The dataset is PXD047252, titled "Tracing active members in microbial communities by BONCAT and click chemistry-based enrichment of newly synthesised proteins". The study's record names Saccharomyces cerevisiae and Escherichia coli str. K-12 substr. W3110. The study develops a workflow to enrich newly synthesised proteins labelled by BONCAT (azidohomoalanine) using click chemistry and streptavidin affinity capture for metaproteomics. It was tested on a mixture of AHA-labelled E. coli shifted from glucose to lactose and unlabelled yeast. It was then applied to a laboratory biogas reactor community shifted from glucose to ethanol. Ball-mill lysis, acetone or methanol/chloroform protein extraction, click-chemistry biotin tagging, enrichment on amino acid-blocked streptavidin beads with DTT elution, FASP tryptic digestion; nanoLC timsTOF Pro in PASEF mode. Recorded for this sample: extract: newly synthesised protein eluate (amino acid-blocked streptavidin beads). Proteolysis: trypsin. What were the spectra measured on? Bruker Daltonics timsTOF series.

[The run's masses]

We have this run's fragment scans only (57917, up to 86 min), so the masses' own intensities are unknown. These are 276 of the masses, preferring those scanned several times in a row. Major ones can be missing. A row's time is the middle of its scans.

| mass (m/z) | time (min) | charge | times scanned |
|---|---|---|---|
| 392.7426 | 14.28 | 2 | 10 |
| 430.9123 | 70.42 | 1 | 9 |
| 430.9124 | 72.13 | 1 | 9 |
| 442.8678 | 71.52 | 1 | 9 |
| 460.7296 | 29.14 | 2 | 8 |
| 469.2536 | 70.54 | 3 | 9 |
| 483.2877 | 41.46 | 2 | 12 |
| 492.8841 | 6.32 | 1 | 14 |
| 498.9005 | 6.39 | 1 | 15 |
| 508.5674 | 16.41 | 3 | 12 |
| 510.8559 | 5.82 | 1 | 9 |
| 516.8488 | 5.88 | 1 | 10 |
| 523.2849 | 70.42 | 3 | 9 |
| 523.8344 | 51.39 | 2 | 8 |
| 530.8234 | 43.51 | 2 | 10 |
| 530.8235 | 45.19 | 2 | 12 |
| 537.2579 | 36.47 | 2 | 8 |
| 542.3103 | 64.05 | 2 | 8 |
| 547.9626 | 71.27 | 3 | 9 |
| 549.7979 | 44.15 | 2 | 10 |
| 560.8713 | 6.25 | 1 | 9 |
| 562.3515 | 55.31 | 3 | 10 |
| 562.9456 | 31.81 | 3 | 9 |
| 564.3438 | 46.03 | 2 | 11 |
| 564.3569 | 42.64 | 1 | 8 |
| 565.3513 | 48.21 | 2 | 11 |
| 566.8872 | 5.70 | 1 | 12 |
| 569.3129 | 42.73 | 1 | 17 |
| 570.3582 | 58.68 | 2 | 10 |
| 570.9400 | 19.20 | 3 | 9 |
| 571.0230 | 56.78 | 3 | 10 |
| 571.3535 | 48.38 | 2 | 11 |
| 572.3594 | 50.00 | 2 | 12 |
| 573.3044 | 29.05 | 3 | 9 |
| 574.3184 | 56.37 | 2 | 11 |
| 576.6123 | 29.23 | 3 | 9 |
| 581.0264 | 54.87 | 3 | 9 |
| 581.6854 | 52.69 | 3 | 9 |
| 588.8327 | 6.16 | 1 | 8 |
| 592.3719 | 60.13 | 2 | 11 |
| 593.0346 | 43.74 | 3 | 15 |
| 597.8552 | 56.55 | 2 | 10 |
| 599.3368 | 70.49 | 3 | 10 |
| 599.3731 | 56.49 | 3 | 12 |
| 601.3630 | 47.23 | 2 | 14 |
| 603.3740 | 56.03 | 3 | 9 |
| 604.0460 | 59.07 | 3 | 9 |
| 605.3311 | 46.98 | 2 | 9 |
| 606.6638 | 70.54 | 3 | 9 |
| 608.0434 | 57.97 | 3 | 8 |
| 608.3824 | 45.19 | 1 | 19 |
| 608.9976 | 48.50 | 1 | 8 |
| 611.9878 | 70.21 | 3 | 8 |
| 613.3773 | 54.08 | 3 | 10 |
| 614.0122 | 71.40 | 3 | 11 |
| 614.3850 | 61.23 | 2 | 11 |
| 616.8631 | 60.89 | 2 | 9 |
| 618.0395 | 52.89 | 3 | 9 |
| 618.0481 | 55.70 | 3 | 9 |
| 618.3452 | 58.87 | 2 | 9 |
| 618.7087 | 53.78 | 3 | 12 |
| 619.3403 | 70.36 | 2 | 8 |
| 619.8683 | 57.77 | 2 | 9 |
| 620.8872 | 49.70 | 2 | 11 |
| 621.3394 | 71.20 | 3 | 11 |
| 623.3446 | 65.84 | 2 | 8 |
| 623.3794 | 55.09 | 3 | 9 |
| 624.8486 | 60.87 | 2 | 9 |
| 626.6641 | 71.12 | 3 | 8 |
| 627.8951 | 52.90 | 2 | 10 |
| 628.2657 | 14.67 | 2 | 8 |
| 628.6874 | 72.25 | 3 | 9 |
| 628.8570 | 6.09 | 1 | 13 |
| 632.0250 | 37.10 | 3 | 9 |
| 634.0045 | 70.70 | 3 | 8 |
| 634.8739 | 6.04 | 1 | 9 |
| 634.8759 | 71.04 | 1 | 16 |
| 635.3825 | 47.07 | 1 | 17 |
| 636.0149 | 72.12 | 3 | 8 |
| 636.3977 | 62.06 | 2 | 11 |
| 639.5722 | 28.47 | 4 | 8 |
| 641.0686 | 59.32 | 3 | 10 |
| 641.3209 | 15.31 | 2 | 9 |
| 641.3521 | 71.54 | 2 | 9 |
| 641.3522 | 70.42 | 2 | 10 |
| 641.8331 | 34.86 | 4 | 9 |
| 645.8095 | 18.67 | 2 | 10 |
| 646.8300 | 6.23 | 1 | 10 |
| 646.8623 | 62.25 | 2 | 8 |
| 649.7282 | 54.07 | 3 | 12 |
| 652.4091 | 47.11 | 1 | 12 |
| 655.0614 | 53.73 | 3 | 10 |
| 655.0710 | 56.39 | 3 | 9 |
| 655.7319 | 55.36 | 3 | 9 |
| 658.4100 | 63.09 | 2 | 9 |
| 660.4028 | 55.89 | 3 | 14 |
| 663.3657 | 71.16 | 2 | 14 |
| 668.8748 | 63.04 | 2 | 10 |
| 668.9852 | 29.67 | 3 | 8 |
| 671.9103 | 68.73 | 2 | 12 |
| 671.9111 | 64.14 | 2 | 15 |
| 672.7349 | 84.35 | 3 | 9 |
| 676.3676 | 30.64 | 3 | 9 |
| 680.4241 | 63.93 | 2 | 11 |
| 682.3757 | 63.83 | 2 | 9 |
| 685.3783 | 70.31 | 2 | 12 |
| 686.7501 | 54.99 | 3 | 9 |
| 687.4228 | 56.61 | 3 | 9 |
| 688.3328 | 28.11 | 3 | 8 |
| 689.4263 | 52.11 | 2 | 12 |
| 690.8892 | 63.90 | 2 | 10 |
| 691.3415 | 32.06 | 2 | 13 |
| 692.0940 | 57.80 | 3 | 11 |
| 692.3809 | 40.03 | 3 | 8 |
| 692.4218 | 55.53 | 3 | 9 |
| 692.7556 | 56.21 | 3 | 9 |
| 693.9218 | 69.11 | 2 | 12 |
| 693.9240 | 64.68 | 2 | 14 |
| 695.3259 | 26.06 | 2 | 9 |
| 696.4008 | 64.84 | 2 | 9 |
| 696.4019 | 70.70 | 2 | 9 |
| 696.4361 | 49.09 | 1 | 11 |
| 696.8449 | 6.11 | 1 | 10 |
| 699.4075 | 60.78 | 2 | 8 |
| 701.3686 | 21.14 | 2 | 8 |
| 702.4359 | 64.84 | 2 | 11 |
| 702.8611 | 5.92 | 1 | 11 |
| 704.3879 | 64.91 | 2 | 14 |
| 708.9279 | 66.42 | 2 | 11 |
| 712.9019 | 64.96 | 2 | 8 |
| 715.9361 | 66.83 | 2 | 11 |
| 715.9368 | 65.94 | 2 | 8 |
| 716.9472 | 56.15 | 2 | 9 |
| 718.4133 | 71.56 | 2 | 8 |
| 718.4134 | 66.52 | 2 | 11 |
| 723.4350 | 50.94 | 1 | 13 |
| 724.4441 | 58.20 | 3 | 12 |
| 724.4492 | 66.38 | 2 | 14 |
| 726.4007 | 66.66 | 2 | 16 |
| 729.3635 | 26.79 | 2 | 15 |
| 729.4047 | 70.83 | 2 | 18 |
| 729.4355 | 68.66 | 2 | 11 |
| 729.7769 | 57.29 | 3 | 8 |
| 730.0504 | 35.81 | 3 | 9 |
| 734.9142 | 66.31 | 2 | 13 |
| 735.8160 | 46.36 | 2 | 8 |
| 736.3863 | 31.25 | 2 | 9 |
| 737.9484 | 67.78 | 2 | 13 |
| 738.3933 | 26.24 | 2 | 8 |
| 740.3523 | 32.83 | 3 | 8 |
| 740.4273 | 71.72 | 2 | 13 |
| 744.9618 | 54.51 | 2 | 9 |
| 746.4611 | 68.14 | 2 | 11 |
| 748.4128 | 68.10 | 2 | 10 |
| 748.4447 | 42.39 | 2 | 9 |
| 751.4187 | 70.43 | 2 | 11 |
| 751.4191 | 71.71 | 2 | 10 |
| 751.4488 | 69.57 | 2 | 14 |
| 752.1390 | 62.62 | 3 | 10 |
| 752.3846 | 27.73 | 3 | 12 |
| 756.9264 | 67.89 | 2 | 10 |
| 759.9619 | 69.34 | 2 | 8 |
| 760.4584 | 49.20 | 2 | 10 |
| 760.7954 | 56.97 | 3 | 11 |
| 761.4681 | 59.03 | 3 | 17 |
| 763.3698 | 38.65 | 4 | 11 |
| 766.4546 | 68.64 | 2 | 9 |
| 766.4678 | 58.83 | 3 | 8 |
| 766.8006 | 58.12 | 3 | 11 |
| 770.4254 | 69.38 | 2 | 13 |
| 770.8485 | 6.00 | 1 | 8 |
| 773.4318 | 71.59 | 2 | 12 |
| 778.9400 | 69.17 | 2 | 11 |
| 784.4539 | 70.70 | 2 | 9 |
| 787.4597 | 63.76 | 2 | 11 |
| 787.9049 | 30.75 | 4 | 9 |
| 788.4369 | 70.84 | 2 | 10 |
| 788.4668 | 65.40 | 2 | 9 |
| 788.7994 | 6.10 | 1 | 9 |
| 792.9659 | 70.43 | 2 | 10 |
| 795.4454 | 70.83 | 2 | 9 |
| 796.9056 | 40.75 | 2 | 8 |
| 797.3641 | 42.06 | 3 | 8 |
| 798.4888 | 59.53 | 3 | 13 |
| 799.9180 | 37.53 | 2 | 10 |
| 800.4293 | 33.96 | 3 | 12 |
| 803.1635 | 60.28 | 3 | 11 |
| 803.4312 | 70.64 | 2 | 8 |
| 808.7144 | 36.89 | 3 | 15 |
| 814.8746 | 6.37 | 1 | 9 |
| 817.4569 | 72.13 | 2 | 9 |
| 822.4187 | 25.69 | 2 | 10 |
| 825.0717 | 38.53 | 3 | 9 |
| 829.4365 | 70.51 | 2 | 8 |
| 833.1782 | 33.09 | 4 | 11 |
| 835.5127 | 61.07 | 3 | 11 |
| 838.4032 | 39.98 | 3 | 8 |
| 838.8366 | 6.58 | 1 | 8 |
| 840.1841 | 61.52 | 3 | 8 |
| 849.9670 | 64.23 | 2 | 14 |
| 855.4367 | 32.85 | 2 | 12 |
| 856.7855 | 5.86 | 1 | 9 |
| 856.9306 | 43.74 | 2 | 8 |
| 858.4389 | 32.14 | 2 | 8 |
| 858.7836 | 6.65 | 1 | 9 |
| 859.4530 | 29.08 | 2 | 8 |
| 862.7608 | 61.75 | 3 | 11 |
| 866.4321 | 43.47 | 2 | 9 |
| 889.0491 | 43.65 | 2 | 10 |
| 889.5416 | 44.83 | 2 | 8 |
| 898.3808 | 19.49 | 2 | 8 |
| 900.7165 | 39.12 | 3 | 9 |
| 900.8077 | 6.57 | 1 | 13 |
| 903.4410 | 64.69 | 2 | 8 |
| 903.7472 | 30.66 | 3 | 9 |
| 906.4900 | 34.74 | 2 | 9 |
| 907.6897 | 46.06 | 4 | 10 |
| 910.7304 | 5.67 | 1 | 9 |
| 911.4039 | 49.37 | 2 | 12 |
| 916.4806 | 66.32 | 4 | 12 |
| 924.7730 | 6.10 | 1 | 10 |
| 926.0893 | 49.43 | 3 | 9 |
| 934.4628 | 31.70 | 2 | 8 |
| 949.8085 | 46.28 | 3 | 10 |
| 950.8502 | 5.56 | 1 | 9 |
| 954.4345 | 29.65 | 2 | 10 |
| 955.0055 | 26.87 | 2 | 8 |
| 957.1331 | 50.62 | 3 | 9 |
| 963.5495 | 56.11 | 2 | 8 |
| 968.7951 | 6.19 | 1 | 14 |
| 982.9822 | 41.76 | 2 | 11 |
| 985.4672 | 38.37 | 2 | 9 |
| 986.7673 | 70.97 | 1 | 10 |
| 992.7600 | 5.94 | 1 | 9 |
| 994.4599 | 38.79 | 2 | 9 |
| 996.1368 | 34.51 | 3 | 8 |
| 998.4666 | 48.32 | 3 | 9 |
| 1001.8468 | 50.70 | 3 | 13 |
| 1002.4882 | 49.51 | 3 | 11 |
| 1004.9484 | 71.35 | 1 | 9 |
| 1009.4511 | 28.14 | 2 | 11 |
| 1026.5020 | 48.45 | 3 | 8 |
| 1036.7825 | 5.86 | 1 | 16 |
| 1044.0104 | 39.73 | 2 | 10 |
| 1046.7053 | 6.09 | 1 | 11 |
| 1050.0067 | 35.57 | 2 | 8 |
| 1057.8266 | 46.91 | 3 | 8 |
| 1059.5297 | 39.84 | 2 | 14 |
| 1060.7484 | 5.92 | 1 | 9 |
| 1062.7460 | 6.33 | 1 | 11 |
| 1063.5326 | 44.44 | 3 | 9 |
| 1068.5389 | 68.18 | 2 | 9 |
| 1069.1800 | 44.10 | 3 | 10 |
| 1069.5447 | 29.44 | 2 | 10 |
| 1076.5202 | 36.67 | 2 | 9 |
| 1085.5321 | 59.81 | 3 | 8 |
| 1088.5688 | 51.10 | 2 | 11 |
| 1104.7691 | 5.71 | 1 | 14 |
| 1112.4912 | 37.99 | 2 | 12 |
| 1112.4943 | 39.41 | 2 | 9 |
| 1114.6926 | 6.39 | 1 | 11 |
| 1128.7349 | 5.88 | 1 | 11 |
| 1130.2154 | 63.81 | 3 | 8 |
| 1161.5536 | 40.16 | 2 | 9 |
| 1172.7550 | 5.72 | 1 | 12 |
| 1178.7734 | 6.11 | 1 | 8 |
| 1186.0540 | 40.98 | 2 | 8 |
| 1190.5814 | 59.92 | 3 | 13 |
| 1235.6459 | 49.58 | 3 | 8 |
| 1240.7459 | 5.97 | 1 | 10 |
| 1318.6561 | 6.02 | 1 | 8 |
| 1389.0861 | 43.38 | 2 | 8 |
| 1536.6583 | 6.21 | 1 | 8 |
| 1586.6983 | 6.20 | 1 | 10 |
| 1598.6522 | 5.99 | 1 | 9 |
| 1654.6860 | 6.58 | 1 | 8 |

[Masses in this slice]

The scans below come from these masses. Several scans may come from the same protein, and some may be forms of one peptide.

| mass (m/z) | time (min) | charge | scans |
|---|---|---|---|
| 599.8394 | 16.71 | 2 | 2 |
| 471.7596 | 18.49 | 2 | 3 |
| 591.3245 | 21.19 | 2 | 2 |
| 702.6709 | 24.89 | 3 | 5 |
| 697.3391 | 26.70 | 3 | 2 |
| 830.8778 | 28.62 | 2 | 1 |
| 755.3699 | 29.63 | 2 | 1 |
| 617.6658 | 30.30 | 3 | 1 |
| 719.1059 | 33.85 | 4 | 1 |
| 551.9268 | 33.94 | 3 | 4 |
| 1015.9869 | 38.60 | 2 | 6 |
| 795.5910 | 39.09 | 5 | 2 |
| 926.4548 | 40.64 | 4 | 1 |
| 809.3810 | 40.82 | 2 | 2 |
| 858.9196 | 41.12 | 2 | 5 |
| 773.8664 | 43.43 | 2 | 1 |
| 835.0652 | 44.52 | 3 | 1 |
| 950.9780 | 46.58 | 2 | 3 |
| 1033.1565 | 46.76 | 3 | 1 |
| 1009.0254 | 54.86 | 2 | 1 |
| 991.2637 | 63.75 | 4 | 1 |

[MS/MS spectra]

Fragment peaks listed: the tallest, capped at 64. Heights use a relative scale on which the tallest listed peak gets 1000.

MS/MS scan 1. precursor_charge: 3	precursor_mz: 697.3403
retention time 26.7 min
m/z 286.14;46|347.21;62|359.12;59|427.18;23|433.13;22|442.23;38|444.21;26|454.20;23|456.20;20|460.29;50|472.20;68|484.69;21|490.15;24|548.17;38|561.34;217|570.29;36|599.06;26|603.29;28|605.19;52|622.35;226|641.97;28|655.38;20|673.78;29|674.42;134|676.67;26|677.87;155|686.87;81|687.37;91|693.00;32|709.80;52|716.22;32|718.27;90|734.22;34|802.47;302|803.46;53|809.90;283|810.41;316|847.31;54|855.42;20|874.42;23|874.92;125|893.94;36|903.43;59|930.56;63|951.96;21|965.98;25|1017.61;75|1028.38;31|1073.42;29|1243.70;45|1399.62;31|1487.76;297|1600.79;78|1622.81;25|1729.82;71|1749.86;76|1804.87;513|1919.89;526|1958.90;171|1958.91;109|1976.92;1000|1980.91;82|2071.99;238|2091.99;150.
Best candidate: LGDGEMDEPESKGAITIATR
How sure: 0.99
Source protein: Pyruvate dehydrogenase E1 component (aceE, P0AFG9)
Interpreted peaks:
  347.21 y3
  460.29 y4
  561.34 y5
  674.42 y6
  802.47 y8
  930.56 y9
  1017.61 y10
  1243.70 y12
  622.35 y12^2+
  686.87 y13^2+
  1487.76 y14
  809.90 y15^2+
  874.42 y16^2+
  1804.87 y17
  1919.89 y18
  1976.92 y19
  286.14 b3
  472.20 b5
  718.27 b7
  847.31 b8
  1073.42 b10
  677.87 y13-18^2+
  1600.79 y15-18
  1729.82 y16-18
  893.94 y17-18^2+
  951.96 y18-17^2+
  1958.91 y19-18
  454.20 b5-18
  442.23 int PESK
  570.29 int PESKGA
  687.37 y13^2+ iso1

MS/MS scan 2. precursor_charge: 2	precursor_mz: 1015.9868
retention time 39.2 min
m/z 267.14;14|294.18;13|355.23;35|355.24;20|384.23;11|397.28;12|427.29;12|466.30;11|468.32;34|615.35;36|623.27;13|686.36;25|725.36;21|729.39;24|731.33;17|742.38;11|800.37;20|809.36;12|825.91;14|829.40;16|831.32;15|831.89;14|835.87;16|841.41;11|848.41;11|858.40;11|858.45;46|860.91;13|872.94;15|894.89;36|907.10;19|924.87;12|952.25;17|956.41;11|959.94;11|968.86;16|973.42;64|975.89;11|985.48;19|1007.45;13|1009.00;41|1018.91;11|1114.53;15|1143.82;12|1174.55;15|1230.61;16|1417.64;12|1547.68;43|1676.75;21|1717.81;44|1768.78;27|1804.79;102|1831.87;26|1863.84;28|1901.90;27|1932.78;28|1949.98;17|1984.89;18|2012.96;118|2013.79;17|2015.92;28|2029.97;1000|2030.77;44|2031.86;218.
Best candidate: LIQLM[Oxidation]NETVDGDYQTFK
How sure: 0.99
Source protein: Pyruvate dehydrogenase E1 component (aceE, P0AFG9)
Interpreted peaks:
  294.18 y2
  686.36 y5
  858.40 y7
  973.42 y8
  1676.75 y14
  1804.79 y15
  355.23 b3
  468.32 b4
  615.35 b5
  729.39 b6
  858.45 b7
  1230.61 b11
  956.41 y8-17
  841.41 b7-17

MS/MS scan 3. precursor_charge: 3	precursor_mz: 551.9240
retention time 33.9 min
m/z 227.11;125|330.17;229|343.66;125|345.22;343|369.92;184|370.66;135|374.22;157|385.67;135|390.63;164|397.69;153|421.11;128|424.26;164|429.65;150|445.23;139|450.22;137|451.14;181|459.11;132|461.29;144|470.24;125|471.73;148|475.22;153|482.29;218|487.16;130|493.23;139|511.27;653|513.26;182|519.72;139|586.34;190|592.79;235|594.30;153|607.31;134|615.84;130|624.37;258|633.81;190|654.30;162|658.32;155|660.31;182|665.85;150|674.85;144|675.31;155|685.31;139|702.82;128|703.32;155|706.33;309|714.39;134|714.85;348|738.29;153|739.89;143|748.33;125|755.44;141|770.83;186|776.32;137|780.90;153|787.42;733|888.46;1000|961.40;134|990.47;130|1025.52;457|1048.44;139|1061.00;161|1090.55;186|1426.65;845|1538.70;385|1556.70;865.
Best candidate: PEGSEEHTYLHAQR
How sure: 0.99
Source protein: Pyruvate dehydrogenase E1 component (aceE, P0AFG9)
Interpreted peaks:
  374.22 y3
  511.27 y4
  624.37 y5
  787.42 y6
  888.46 y7
  1025.52 y8
  513.26 y8^2+
  1556.70 y13
  1538.70 y13-18

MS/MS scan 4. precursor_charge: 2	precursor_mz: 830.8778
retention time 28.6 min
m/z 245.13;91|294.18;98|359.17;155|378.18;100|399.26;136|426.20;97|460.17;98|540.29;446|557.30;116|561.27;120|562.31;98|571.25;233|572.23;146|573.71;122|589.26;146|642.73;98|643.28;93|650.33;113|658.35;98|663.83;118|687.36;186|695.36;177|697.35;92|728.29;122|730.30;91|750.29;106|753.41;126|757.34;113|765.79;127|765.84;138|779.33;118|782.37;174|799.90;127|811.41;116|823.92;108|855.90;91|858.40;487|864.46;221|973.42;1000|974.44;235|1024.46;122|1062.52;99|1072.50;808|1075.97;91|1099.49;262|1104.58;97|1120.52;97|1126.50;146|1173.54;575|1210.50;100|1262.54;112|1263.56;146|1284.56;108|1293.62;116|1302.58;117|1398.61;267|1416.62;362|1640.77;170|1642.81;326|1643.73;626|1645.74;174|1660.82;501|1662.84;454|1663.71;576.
Relative to scan 2, this peptide measures about 370.22 Da lighter. The peaks in common include that scan's y2, y7 and y8. Shifted by that mass: scan 2's b5 to 245.13 (b2 here), b6 to 359.17 (b3 here).
Best candidate: LMNETVDGDYQTFK
How sure: 0.99
Source protein: Pyruvate dehydrogenase E1 component (aceE, P0AFG9)
Interpreted peaks:
  294.18 y2
  858.40 y7
  973.42 y8
  1072.50 y9
  1173.54 y10
  1302.58 y11
  1416.62 y12
  245.13 b2
  359.17 b3
  589.26 b5
  1284.56 y11-18
  643.28 y11-17^2+
  1398.61 y12-18
  571.25 b5-18
  572.23 b5-17

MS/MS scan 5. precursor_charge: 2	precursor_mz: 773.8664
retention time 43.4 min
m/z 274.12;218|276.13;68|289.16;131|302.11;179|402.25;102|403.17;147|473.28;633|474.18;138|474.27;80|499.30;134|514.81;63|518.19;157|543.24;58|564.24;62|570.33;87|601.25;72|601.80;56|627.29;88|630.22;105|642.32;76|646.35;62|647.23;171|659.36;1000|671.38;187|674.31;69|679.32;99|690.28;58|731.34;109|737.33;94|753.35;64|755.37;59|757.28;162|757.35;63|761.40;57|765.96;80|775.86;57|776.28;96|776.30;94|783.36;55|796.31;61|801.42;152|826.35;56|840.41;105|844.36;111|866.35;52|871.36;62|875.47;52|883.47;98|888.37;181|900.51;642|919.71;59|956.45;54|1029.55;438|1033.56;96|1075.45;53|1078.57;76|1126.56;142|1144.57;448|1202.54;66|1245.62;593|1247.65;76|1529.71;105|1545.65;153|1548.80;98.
Best candidate: DWTDEQIWALNR
How sure: 0.99
Source protein: Pyruvate dehydrogenase E1 component (aceE, P0AFG9)
Interpreted peaks:
  289.16 y2
  402.25 y3
  473.28 y4
  659.36 y5
  900.51 y7
  1029.55 y8
  1144.57 y9
  1245.62 y10
  302.11 b2
  403.17 b3
  518.19 b4
  647.23 b5
  888.37 b7
  883.47 y7-17
  1126.56 y9-18
  757.28 b6-18
  871.36 b7-17
  274.12 a2
  474.18 int TDEQ

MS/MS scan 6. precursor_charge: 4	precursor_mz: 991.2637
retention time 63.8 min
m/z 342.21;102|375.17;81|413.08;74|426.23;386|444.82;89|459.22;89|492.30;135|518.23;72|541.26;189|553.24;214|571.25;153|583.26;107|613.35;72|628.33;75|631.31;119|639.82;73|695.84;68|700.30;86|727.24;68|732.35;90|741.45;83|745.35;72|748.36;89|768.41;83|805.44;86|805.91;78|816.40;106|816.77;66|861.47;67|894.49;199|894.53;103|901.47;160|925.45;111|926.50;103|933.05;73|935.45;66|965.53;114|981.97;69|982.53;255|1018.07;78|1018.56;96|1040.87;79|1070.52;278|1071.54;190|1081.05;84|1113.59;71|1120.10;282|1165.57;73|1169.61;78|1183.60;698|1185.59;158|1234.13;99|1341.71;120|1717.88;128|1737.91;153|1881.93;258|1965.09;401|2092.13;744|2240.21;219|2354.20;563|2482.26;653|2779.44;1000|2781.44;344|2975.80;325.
Best candidate: [Gln->pyro-Glu]-QPNFTEKLELPSLQDFGALLEEQSKEISTTIAFVR
How sure: 0.90
Source protein: Pyruvate dehydrogenase E1 component (aceE, P0AFG9)
Interpreted peaks:
  492.30 y4
  894.49 y8
  1737.91 y15
  982.53 y17^2+
  1018.07 y18^2+
  2092.13 y19
  1120.10 y20^2+
  2482.26 y22
  1341.71 y24^2+
  2779.44 y25
  571.25 b5
  700.30 b6
  1070.52 b9
  1183.60 b10
  2354.20 b21
  553.24 b5-18
  1165.57 b10-18
  426.23 int PSLQ
  541.26 int PSLQD

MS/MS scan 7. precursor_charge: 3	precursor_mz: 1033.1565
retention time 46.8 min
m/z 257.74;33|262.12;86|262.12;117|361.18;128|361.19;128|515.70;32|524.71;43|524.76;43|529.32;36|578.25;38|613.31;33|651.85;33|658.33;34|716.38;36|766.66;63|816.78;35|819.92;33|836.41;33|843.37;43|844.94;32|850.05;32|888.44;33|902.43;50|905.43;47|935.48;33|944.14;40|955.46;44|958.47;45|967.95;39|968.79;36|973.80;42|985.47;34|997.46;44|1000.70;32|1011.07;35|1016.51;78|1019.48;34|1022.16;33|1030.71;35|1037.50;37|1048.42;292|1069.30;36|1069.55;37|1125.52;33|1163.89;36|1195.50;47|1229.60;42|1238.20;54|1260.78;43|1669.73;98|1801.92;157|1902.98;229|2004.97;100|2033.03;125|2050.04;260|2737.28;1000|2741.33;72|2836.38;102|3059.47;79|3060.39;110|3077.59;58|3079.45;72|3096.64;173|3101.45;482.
Best candidate: FNVPVSDADIEKLPYITFPEGSEEHTY
How sure: 0.90
Source protein: Pyruvate dehydrogenase E1 component (aceE, P0AFG9)
Interpreted peaks:
  1048.42 y9
  524.71 y9^2+
  1195.50 y10
  1669.73 y14
  2737.28 y24
  2836.38 y25
  262.12 b2
  361.18 b3
  658.33 b12^2+
  844.94 b15^2+
  1801.92 b16
  1902.98 b17
  2050.04 b18
  515.70 y9-18^2+
  1125.52 y19-18^2+
  836.41 b15-17^2+
  2033.03 b18-17
  1016.51 b18-18^2+

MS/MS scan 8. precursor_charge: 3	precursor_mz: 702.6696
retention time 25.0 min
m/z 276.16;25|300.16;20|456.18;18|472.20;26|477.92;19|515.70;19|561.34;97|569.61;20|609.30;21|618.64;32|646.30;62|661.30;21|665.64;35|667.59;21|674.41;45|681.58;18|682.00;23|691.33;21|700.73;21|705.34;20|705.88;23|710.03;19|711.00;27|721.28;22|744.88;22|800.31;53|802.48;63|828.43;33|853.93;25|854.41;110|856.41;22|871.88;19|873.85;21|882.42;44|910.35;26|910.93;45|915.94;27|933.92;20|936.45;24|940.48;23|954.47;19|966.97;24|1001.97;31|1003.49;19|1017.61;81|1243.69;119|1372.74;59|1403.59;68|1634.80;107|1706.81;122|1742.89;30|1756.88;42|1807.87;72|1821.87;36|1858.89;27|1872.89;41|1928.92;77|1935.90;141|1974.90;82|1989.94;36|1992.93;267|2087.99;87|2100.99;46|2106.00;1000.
Compared with scan 1, the neutral mass is about 15.99 Da heavier. Recurring here: scan 1's b5, y5, y6, y8, y10 and y12. Moved by the same mass, divided by the ion's charge: scan 1's y16^2+ to 882.42, y18 to 1935.90, y19 to 1992.93.
Best candidate: LGDGEM[Oxidation]DEPESKGAITIATR
How sure: 0.99
Source protein: Pyruvate dehydrogenase E1 component (aceE, P0AFG9)
Interpreted peaks:
  276.16 y2
  561.34 y5
  674.41 y6
  802.48 y8
  1017.61 y10
  1243.69 y12
  1372.74 y13
  1634.80 y15
  882.42 y16^2+
  910.93 y17^2+
  1935.90 y18
  1992.93 y19
  472.20 b5
  915.94 b18^2+
  1928.92 y19-64
  1974.90 y19-18
  871.88 b17-17^2+
  2106.00 precursor

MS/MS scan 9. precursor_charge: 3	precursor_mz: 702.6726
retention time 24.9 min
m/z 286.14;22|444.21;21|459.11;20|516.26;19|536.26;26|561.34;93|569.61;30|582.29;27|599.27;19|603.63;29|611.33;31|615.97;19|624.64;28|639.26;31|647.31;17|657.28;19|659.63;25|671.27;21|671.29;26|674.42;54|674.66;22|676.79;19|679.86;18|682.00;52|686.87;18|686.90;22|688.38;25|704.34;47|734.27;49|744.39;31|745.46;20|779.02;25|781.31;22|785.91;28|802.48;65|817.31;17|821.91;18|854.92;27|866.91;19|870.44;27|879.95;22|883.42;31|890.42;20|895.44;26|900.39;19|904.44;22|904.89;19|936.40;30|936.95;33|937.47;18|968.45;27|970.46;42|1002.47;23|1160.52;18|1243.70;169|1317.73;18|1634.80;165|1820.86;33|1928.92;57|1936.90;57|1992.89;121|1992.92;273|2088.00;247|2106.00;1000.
Same precursor as scan 8 and at about the same time. The peaks in common include scan 8's y5, y6, y8, y12, y15 and y19.
Best candidate: LGDGEM[Oxidation]DEPESKGAITIATR
How sure: 0.99
Source protein: Pyruvate dehydrogenase E1 component (aceE, P0AFG9)
Interpreted peaks:
  561.34 y5
  674.42 y6
  745.46 y7
  802.48 y8
  1243.70 y12
  686.87 y13^2+
  744.39 y14^2+
  1634.80 y15
  1820.86 y17
  968.45 y18^2+
  1992.92 y19
  286.14 b3
  734.27 b7
  1928.92 y19-64
  2106.00 precursor

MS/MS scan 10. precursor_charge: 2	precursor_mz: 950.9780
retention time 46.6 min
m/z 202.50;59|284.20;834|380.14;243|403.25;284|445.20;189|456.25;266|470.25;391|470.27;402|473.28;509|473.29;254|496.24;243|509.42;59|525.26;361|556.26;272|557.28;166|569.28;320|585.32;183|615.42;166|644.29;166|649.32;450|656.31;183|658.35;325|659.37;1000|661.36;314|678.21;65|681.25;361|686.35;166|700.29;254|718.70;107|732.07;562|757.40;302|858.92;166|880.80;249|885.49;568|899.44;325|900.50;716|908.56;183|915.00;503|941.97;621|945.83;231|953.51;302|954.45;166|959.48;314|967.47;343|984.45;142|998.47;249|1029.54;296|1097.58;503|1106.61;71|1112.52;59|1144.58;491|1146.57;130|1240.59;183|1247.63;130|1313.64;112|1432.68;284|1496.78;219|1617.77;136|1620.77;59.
Relative to scan 5, the neutral mass is about 354.22 Da heavier. Recurring here: that scan's y4, y5, y7, y8 and y9. Shifted by that mass: scan 5's b3 to 757.40 (b7 here).
Best candidate: ALVADWTDEQIWALNR
How sure: 0.99
Source protein: Pyruvate dehydrogenase E1 component (aceE, P0AFG9)
Interpreted peaks:
  473.28 y4
  659.37 y5
  900.50 y7
  1029.54 y8
  1144.58 y9
  1617.77 y13
  858.92 y14^2+
  284.20 b3
  470.27 b5
  757.40 b7
  456.25 y4-17
  941.97 precursor-18^2+
  557.28 int EQIW

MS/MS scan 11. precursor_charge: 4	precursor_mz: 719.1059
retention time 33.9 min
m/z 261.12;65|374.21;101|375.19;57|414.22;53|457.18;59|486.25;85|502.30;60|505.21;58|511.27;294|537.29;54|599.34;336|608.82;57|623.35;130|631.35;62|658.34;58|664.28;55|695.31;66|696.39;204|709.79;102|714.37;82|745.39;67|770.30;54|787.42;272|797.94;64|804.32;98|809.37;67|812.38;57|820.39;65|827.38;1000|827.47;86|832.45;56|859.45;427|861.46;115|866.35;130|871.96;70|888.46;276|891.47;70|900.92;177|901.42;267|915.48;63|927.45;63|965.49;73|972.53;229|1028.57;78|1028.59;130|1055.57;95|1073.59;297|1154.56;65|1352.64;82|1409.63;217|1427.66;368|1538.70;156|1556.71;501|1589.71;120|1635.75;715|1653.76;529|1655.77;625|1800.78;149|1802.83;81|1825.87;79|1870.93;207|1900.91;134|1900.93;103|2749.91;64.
Relative to scan 3, this peptide measures about 1219.64 Da heavier. Recurring here: that scan's y3, y4, y6, y7 and y13.
Best candidate: DIEKLPYITFPEGSEEHTYLHAQR
How sure: 0.99
Source protein: Pyruvate dehydrogenase E1 component (aceE, P0AFG9)
Interpreted peaks:
  374.21 y3
  511.27 y4
  787.42 y6
  888.46 y7
  1154.56 y9
  1427.66 y12
  1556.71 y13
  1653.76 y14
  827.38 y14^2+
  900.92 y15^2+
  486.25 b4
  599.34 b5
  696.39 b6
  859.45 b7
  972.53 b8
  1073.59 b9
  537.29 b9^2+
  1352.64 y11-18
  1409.63 y12-18
  1538.70 y13-18
  1635.75 y14-18
  1055.57 b9-18
  261.12 int PY
  414.22 int YLH
  502.30 int KLPY
  901.42 y15^2+ iso1

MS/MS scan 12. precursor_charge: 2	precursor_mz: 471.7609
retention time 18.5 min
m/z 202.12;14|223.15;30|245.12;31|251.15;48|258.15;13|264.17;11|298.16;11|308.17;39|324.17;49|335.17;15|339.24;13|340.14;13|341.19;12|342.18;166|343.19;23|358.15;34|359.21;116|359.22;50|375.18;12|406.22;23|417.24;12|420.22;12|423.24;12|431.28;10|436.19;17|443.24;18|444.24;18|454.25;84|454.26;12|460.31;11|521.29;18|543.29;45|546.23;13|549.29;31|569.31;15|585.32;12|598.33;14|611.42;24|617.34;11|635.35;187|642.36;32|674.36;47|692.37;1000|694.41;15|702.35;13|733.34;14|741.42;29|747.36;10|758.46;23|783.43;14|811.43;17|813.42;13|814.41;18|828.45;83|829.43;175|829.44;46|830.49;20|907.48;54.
Best candidate: LHGYLPSR
How sure: 0.98
Source protein: Pyruvate dehydrogenase E1 component (aceE, P0AFG9)
Interpreted peaks:
  359.21 y3
  635.35 y5
  692.37 y6
  829.43 y7
  251.15 b2
  308.17 b3
  341.19 b6^2+
  245.12 y2-17
  342.18 y3-17
  617.34 y5-18
  674.36 y6-18
  811.43 y7-18
  406.22 y7-18^2+
  223.15 a2
  358.15 int HGY

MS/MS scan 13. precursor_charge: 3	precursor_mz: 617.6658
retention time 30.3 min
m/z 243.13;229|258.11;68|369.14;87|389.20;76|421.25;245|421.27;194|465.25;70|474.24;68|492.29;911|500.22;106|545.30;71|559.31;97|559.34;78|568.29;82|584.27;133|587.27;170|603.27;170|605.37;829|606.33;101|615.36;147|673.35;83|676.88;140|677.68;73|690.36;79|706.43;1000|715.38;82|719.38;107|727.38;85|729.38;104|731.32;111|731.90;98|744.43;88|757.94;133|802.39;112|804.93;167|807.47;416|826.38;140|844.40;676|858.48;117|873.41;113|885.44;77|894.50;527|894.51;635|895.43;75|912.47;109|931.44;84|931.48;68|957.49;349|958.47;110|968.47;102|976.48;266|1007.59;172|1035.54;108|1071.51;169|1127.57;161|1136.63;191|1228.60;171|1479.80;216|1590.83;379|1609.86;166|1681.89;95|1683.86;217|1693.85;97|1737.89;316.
Against scan 6, the neutral mass is about 2111.05 Da lighter. The peaks in common include scan 6's y4, y8 and y15.
Best candidate: LEEQSKEISTTIAFVR
How sure: 0.99
Source protein: Pyruvate dehydrogenase E1 component (aceE, P0AFG9)
Interpreted peaks:
  421.25 y3
  492.29 y4
  605.37 y5
  706.43 y6
  807.47 y7
  894.51 y8
  1007.59 y9
  1136.63 y10
  1479.80 y13
  804.93 y14^2+
  1737.89 y15
  243.13 b2
  587.27 b5
  844.40 b7
  957.49 b8
  731.90 y13-17^2+
  1590.83 y14-18
  826.38 b7-18
  1127.57 b10-18
  1228.60 b11-18

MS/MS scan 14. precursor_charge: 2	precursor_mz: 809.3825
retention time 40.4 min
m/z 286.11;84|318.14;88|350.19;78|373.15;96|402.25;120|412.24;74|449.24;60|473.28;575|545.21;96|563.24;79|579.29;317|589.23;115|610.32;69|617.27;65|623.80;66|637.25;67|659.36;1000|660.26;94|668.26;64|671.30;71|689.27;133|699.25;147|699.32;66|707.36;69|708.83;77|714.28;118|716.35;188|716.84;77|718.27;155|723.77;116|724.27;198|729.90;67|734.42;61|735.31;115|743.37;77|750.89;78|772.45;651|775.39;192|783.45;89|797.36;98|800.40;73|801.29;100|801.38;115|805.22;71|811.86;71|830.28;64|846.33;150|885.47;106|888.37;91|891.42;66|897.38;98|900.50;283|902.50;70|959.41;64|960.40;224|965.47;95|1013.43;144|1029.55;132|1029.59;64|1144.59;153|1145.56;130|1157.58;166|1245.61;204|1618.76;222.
Against scan 5, the neutral mass is about 71.03 Da heavier. Recurring here: scan 5's y3, y4, y5, y7, y8, y9 and y10. Moved by the same mass: scan 5's b2 to 373.15 (b3 here), b4 to 589.23 (b5 here), b5 to 718.27 (b6 here), b7 to 959.41 (b8 here).
Best candidate: ADWTDEQIWALNR
How sure: 0.99
Source protein: Pyruvate dehydrogenase E1 component (aceE, P0AFG9)
Interpreted peaks:
  402.25 y3
  473.28 y4
  659.36 y5
  772.45 y6
  900.50 y7
  1029.55 y8
  1144.59 y9
  1245.61 y10
  716.35 y11^2+
  373.15 b3
  589.23 b5
  718.27 b6
  846.33 b7
  959.41 b8
  707.36 y11-18^2+

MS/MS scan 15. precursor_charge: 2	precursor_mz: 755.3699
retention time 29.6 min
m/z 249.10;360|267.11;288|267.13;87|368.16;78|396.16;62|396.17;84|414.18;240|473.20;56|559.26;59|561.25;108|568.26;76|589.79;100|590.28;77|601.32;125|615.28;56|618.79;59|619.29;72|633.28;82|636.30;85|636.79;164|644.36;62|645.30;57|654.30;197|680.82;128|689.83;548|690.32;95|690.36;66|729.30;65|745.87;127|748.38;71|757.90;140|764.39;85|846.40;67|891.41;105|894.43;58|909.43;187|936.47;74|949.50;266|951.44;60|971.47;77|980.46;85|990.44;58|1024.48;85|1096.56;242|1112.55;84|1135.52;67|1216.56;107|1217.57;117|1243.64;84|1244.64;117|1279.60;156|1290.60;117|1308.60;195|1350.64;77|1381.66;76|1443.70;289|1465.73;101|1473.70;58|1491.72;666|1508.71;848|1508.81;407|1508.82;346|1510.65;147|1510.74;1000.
Best candidate: EHFFGKYPETAAL
How sure: 0.99
Source protein: Pyruvate dehydrogenase E1 component (aceE, P0AFG9)
Interpreted peaks:
  601.32 y6
  764.39 y7
  949.50 y9
  1096.56 y10
  1243.64 y11
  267.11 b2
  414.18 b3
  561.25 b4
  909.43 b7
  1135.52 b9
  568.26 b9^2+
  618.79 b10^2+
  654.30 b11^2+
  689.83 b12^2+
  249.10 b2-18
  396.16 b3-18
  891.41 b7-18
  559.26 b9-18^2+
  1290.60 b11-17
  645.30 b11-18^2+
  680.82 b12-18^2+
  619.29 b10^2+ iso1
  1244.64 y11 iso1

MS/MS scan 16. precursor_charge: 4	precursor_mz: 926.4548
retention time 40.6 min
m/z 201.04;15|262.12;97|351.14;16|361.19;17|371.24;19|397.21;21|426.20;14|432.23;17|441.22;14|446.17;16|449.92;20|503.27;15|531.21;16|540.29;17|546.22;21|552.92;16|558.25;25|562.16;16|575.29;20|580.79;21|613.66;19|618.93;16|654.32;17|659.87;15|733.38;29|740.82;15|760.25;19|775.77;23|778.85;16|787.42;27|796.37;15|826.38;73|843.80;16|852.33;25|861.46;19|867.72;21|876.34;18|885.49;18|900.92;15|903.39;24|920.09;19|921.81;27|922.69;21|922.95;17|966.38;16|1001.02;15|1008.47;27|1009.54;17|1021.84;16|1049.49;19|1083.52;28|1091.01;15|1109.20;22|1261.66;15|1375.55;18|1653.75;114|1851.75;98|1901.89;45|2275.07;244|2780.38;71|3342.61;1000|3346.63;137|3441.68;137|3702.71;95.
Compared with scan 7, the neutral mass is about 605.34 Da heavier. Shared peaks include that scan's b2 and b3. Shifted by that mass: scan 7's y9 to 1653.75 (y14 here), y14 to 2275.07 (y19 here), y24 to 3342.61 (y29 here), y25 to 3441.68 (y30 here).
Best candidate: FNVPVSDADIEKLPYITFPEGSEEHTYLHAQR
How sure: 0.90
Source protein: Pyruvate dehydrogenase E1 component (aceE, P0AFG9)
Interpreted peaks:
  787.42 y6
  778.85 y13^2+
  1653.75 y14
  900.92 y15^2+
  1901.89 y16
  2275.07 y19
  1049.49 y27^3+
  3342.61 y29
  3441.68 y30
  262.12 b2
  361.19 b3
  441.22 b4-17
  531.21 int EHTY

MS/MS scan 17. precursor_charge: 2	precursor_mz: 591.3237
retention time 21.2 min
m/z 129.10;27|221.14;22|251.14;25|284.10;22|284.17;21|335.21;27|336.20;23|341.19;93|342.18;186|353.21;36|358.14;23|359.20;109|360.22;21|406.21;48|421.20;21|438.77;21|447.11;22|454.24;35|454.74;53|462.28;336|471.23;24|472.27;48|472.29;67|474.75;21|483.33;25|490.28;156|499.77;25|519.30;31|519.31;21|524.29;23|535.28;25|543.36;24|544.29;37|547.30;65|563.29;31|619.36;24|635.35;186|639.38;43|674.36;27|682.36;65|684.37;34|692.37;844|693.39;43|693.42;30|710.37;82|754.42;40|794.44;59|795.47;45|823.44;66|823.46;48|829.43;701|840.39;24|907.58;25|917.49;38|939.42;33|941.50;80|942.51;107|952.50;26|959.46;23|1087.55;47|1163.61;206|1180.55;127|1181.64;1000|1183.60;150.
Against scan 12, this peptide measures about 239.13 Da heavier. Shared peaks include that scan's y3, y5, y6 and y7. Shifted by that mass: scan 12's b2 to 490.28 (b4 here), b3 to 547.30 (b5 here).
Best candidate: [Gln->pyro-Glu]-QKLHGYLPSR
How sure: 0.99
Source protein: Pyruvate dehydrogenase E1 component (aceE, P0AFG9)
Interpreted peaks:
  359.20 y3
  472.29 y4
  635.35 y5
  692.37 y6
  829.43 y7
  942.51 y8
  353.21 b3
  490.28 b4
  547.30 b5
  710.37 b6
  823.44 b7
  341.19 y3-18
  342.18 y3-17
  674.36 y6-18
  406.21 y7-18^2+
  335.21 b3-18
  472.27 b4-18
  462.28 a4
  519.30 a5
  682.36 a6
  1181.64 precursor
  471.23 int LHGY

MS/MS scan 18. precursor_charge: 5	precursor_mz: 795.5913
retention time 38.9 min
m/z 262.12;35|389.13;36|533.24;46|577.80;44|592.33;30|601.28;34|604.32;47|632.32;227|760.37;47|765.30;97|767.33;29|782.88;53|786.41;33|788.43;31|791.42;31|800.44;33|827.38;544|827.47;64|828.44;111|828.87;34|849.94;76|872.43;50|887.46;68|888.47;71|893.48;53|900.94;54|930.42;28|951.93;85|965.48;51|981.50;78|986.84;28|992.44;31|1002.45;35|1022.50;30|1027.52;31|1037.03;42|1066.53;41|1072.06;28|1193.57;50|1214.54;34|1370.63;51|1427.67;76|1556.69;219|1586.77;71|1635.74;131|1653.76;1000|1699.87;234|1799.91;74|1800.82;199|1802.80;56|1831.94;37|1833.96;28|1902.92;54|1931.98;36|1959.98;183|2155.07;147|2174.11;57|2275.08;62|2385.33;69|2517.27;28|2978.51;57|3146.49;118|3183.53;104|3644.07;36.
Relative to scan 16, this peptide measures about 271.13 Da heavier. The peaks in common include that scan's y14 and y19. Shifted by that mass: that scan's b2 to 533.24 (b4 here), b3 to 632.32 (b5 here).
Best candidate: DRFNVPVSDADIEKLPYITFPEGSEEHTYLHAQR
How sure: 0.90
Source protein: Pyruvate dehydrogenase E1 component (aceE, P0AFG9)
Interpreted peaks:
  888.47 y7
  1370.63 y11
  1427.67 y12
  1556.69 y13
  1653.76 y14
  827.38 y14^2+
  1800.82 y15
  2275.08 y19
  3146.49 y27
  533.24 b4
  632.32 b5
  828.44 b7
  1586.77 b14
  1699.87 b15
  1959.98 b17
  1037.03 b18^2+
  2174.11 b19
  1635.74 y14-18
  604.32 a5
  800.44 a7
  1931.98 a17
  389.13 int SDAD

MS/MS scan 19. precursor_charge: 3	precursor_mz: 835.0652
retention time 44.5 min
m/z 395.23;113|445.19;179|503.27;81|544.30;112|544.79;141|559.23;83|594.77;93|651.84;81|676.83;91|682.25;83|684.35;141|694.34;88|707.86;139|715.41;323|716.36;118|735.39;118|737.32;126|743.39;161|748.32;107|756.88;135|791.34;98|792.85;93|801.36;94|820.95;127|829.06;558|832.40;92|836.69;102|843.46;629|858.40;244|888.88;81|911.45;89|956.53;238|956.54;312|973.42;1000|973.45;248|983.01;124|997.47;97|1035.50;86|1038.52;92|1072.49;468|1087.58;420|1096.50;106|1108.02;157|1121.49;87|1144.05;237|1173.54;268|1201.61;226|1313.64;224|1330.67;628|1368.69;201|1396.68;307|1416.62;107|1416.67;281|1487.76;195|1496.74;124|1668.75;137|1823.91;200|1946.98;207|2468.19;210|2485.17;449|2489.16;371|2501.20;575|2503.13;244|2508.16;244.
Compared with scan 4, this peptide measures about 842.43 Da heavier. Recurring here: scan 4's y7, y8, y9, y10 and y12. Moved by the same mass: that scan's b2 to 1087.58 (b10 here), b3 to 1201.61 (b11 here).
Best candidate: DTSGKLIQLMNETVDGDYQTFK
How sure: 0.99
Source protein: Pyruvate dehydrogenase E1 component (aceE, P0AFG9)
Interpreted peaks:
  395.23 y3
  858.40 y7
  973.42 y8
  1072.49 y9
  1173.54 y10
  1416.62 y12
  1144.05 y20^2+
  715.41 b7
  843.46 b8
  956.54 b9
  1087.58 b10
  544.30 b10^2+
  1201.61 b11
  1330.67 b12
  716.36 b13^2+
  1313.64 b12-17
  707.86 b13-17^2+
  756.88 b14-18^2+
  1096.50 b20-18^2+
  829.06 precursor-18^3+

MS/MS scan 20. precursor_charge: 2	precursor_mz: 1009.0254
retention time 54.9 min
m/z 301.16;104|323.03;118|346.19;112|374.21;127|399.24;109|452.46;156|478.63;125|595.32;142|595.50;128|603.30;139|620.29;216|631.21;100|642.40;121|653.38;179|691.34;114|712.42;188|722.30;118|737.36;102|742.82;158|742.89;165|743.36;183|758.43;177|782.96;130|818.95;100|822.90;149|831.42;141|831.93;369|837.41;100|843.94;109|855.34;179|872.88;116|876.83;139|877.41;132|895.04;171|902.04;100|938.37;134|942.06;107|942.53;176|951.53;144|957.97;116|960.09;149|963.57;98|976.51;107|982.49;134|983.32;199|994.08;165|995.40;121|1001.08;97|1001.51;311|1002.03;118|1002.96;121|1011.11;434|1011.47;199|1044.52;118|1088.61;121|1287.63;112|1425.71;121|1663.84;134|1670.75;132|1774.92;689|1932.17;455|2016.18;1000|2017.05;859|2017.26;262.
Best candidate: LELPSLQDFGALLEEQSK
How sure: 0.45
Source protein: Pyruvate dehydrogenase E1 component (aceE, P0AFG9), if the peptide is right
Interpreted peaks:
  620.29 y5
  831.42 y15^2+
  1774.92 y16
  653.38 b6
  822.90 y15-17^2+
  2017.05 precursor

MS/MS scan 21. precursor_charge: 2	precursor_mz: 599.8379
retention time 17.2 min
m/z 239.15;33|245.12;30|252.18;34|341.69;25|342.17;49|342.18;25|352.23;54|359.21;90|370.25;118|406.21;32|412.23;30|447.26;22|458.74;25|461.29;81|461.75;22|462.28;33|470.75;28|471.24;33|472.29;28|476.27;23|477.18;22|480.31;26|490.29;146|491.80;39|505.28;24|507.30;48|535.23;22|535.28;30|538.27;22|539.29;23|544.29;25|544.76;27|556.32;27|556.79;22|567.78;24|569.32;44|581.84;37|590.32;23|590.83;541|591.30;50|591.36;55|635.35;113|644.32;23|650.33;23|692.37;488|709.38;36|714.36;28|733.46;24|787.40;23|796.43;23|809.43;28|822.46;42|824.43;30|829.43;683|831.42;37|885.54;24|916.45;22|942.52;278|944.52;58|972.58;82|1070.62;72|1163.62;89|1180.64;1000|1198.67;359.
Compared with scan 17, the neutral mass is about 17.03 Da heavier. Recurring here: scan 17's y3, y4, y5, y6, y7 and y8. Moved by the same mass: scan 17's b3 to 370.25, b4 to 507.30.
Best candidate: QKLHGYLPSR
How sure: 0.99
Source protein: Pyruvate dehydrogenase E1 component (aceE, P0AFG9)
Interpreted peaks:
  359.21 y3
  472.29 y4
  635.35 y5
  692.37 y6
  829.43 y7
  942.52 y8
  1070.62 y9
  370.25 b3
  507.30 b4
  245.12 y2-17
  342.18 y3-17
  406.21 y7-18^2+
  239.15 b2-18
  352.23 b3-18
  490.29 b4-17
  709.38 b6-18
  822.46 b7-18
  412.23 b7-17^2+
  590.83 precursor-18^2+
  1198.67 precursor

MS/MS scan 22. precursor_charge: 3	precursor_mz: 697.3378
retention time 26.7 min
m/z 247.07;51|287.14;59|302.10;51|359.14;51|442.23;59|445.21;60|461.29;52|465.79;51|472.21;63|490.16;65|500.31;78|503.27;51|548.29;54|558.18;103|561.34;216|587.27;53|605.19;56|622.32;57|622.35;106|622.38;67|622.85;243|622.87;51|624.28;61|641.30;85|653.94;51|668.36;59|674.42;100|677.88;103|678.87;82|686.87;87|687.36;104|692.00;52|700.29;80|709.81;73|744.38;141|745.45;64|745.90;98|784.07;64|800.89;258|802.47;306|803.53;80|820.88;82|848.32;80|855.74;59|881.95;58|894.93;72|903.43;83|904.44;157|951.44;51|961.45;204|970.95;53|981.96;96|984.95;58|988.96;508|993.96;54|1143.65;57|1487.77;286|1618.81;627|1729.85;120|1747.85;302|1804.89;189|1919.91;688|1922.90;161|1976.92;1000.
The same precursor as scan 1 and at about the same time. Shared peaks include that scan's y6, y8, y12^2+, y13^2+, y14, y17, y18 and y19.
Best candidate: LGDGEMDEPESKGAITIATR
How sure: 0.99
Source protein: Pyruvate dehydrogenase E1 component (aceE, P0AFG9)
Interpreted peaks:
  561.34 y5
  674.42 y6
  745.45 y7
  802.47 y8
  465.79 y9^2+
  622.35 y12^2+
  686.87 y13^2+
  1487.77 y14
  744.38 y14^2+
  1618.81 y15
  1747.85 y16
  1804.89 y17
  1919.91 y18
  1976.92 y19
  988.96 y19^2+
  500.31 y10-18^2+
  677.88 y13-18^2+
  800.89 y15-18^2+
  1729.85 y16-18
  951.44 y18-18^2+
  700.29 b14-17^2+
  247.07 int MD
  302.10 int DGE
  442.23 int PESK

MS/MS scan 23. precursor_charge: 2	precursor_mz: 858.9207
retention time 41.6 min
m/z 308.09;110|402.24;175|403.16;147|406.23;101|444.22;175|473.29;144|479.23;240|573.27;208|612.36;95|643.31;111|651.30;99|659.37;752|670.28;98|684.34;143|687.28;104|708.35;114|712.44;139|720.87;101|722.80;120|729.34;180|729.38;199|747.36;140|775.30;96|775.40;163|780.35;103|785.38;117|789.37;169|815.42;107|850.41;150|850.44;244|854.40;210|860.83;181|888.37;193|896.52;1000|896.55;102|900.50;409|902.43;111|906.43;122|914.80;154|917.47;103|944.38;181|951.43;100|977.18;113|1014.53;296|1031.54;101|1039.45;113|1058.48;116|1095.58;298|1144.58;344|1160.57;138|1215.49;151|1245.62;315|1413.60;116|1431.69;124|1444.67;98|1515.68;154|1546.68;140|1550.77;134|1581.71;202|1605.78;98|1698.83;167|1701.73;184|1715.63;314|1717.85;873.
Against scan 14, the neutral mass is about 99.08 Da heavier. Shared peaks include scan 14's y3, y4, y5, y7, y9 and y10. Moved by the same mass: scan 14's b8 to 1058.48 (b9 here).
Best candidate: VADWTDEQIWALNR
How sure: 0.99
Source protein: Pyruvate dehydrogenase E1 component (aceE, P0AFG9)
Interpreted peaks:
  402.24 y3
  473.29 y4
  659.37 y5
  900.50 y7
  1144.58 y9
  1245.62 y10
  1431.69 y11
  573.27 b5
  1058.48 b9
  670.28 b6-18
  850.41 precursor-17^2+
  403.16 int DWT

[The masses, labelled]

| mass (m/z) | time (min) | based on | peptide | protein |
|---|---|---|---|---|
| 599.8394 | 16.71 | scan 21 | QKLHGYLPSR | aceE |
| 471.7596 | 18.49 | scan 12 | LHGYLPSR | aceE |
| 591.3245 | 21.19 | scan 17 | [Gln->pyro-Glu]-QKLHGYLPSR | aceE |
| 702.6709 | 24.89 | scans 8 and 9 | LGDGEM[Oxidation]DEPESKGAITIATR | aceE |
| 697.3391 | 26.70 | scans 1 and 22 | LGDGEMDEPESKGAITIATR | aceE |
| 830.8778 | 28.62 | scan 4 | LMNETVDGDYQTFK | aceE |
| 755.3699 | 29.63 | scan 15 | EHFFGKYPETAAL | aceE |
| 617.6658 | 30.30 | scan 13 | LEEQSKEISTTIAFVR | aceE |
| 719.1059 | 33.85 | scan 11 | DIEKLPYITFPEGSEEHTYLHAQR | aceE |
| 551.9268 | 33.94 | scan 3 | PEGSEEHTYLHAQR | aceE |
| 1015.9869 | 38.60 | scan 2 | LIQLM[Oxidation]NETVDGDYQTFK | aceE |
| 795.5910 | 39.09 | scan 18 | DRFNVPVSDADIEKLPYITFPEGSEEHTYLHAQR | aceE |
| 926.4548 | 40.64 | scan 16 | FNVPVSDADIEKLPYITFPEGSEEHTYLHAQR | aceE |
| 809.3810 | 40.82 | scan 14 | ADWTDEQIWALNR | aceE |
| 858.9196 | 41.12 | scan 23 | VADWTDEQIWALNR | aceE |
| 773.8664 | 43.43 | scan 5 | DWTDEQIWALNR | aceE |
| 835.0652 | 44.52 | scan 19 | DTSGKLIQLMNETVDGDYQTFK | aceE |
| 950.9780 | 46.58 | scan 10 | ALVADWTDEQIWALNR | aceE |
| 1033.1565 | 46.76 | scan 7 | FNVPVSDADIEKLPYITFPEGSEEHTY | aceE |
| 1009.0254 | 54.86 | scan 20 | LELPSLQDFGALLEEQSK (only a guess) | aceE, if the peptide is right |
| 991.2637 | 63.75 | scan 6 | [Gln->pyro-Glu]-QPNFTEKLELPSLQDFGALLEEQSKEISTTIAFVR | aceE |

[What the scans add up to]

- Scans 1, 2, 3, 4, 5, 6, 7, 8, 9, 10, 11, 12, 13, 14, 15, 16, 17, 18, 19, 21, 22 and 23: 18 peptides of Pyruvate dehydrogenase E1 component (aceE, P0AFG9). These scans cover residues 229-248, 306-327, 336-362 and 423-501 of its 887 residues. Scan 20 may belong here too.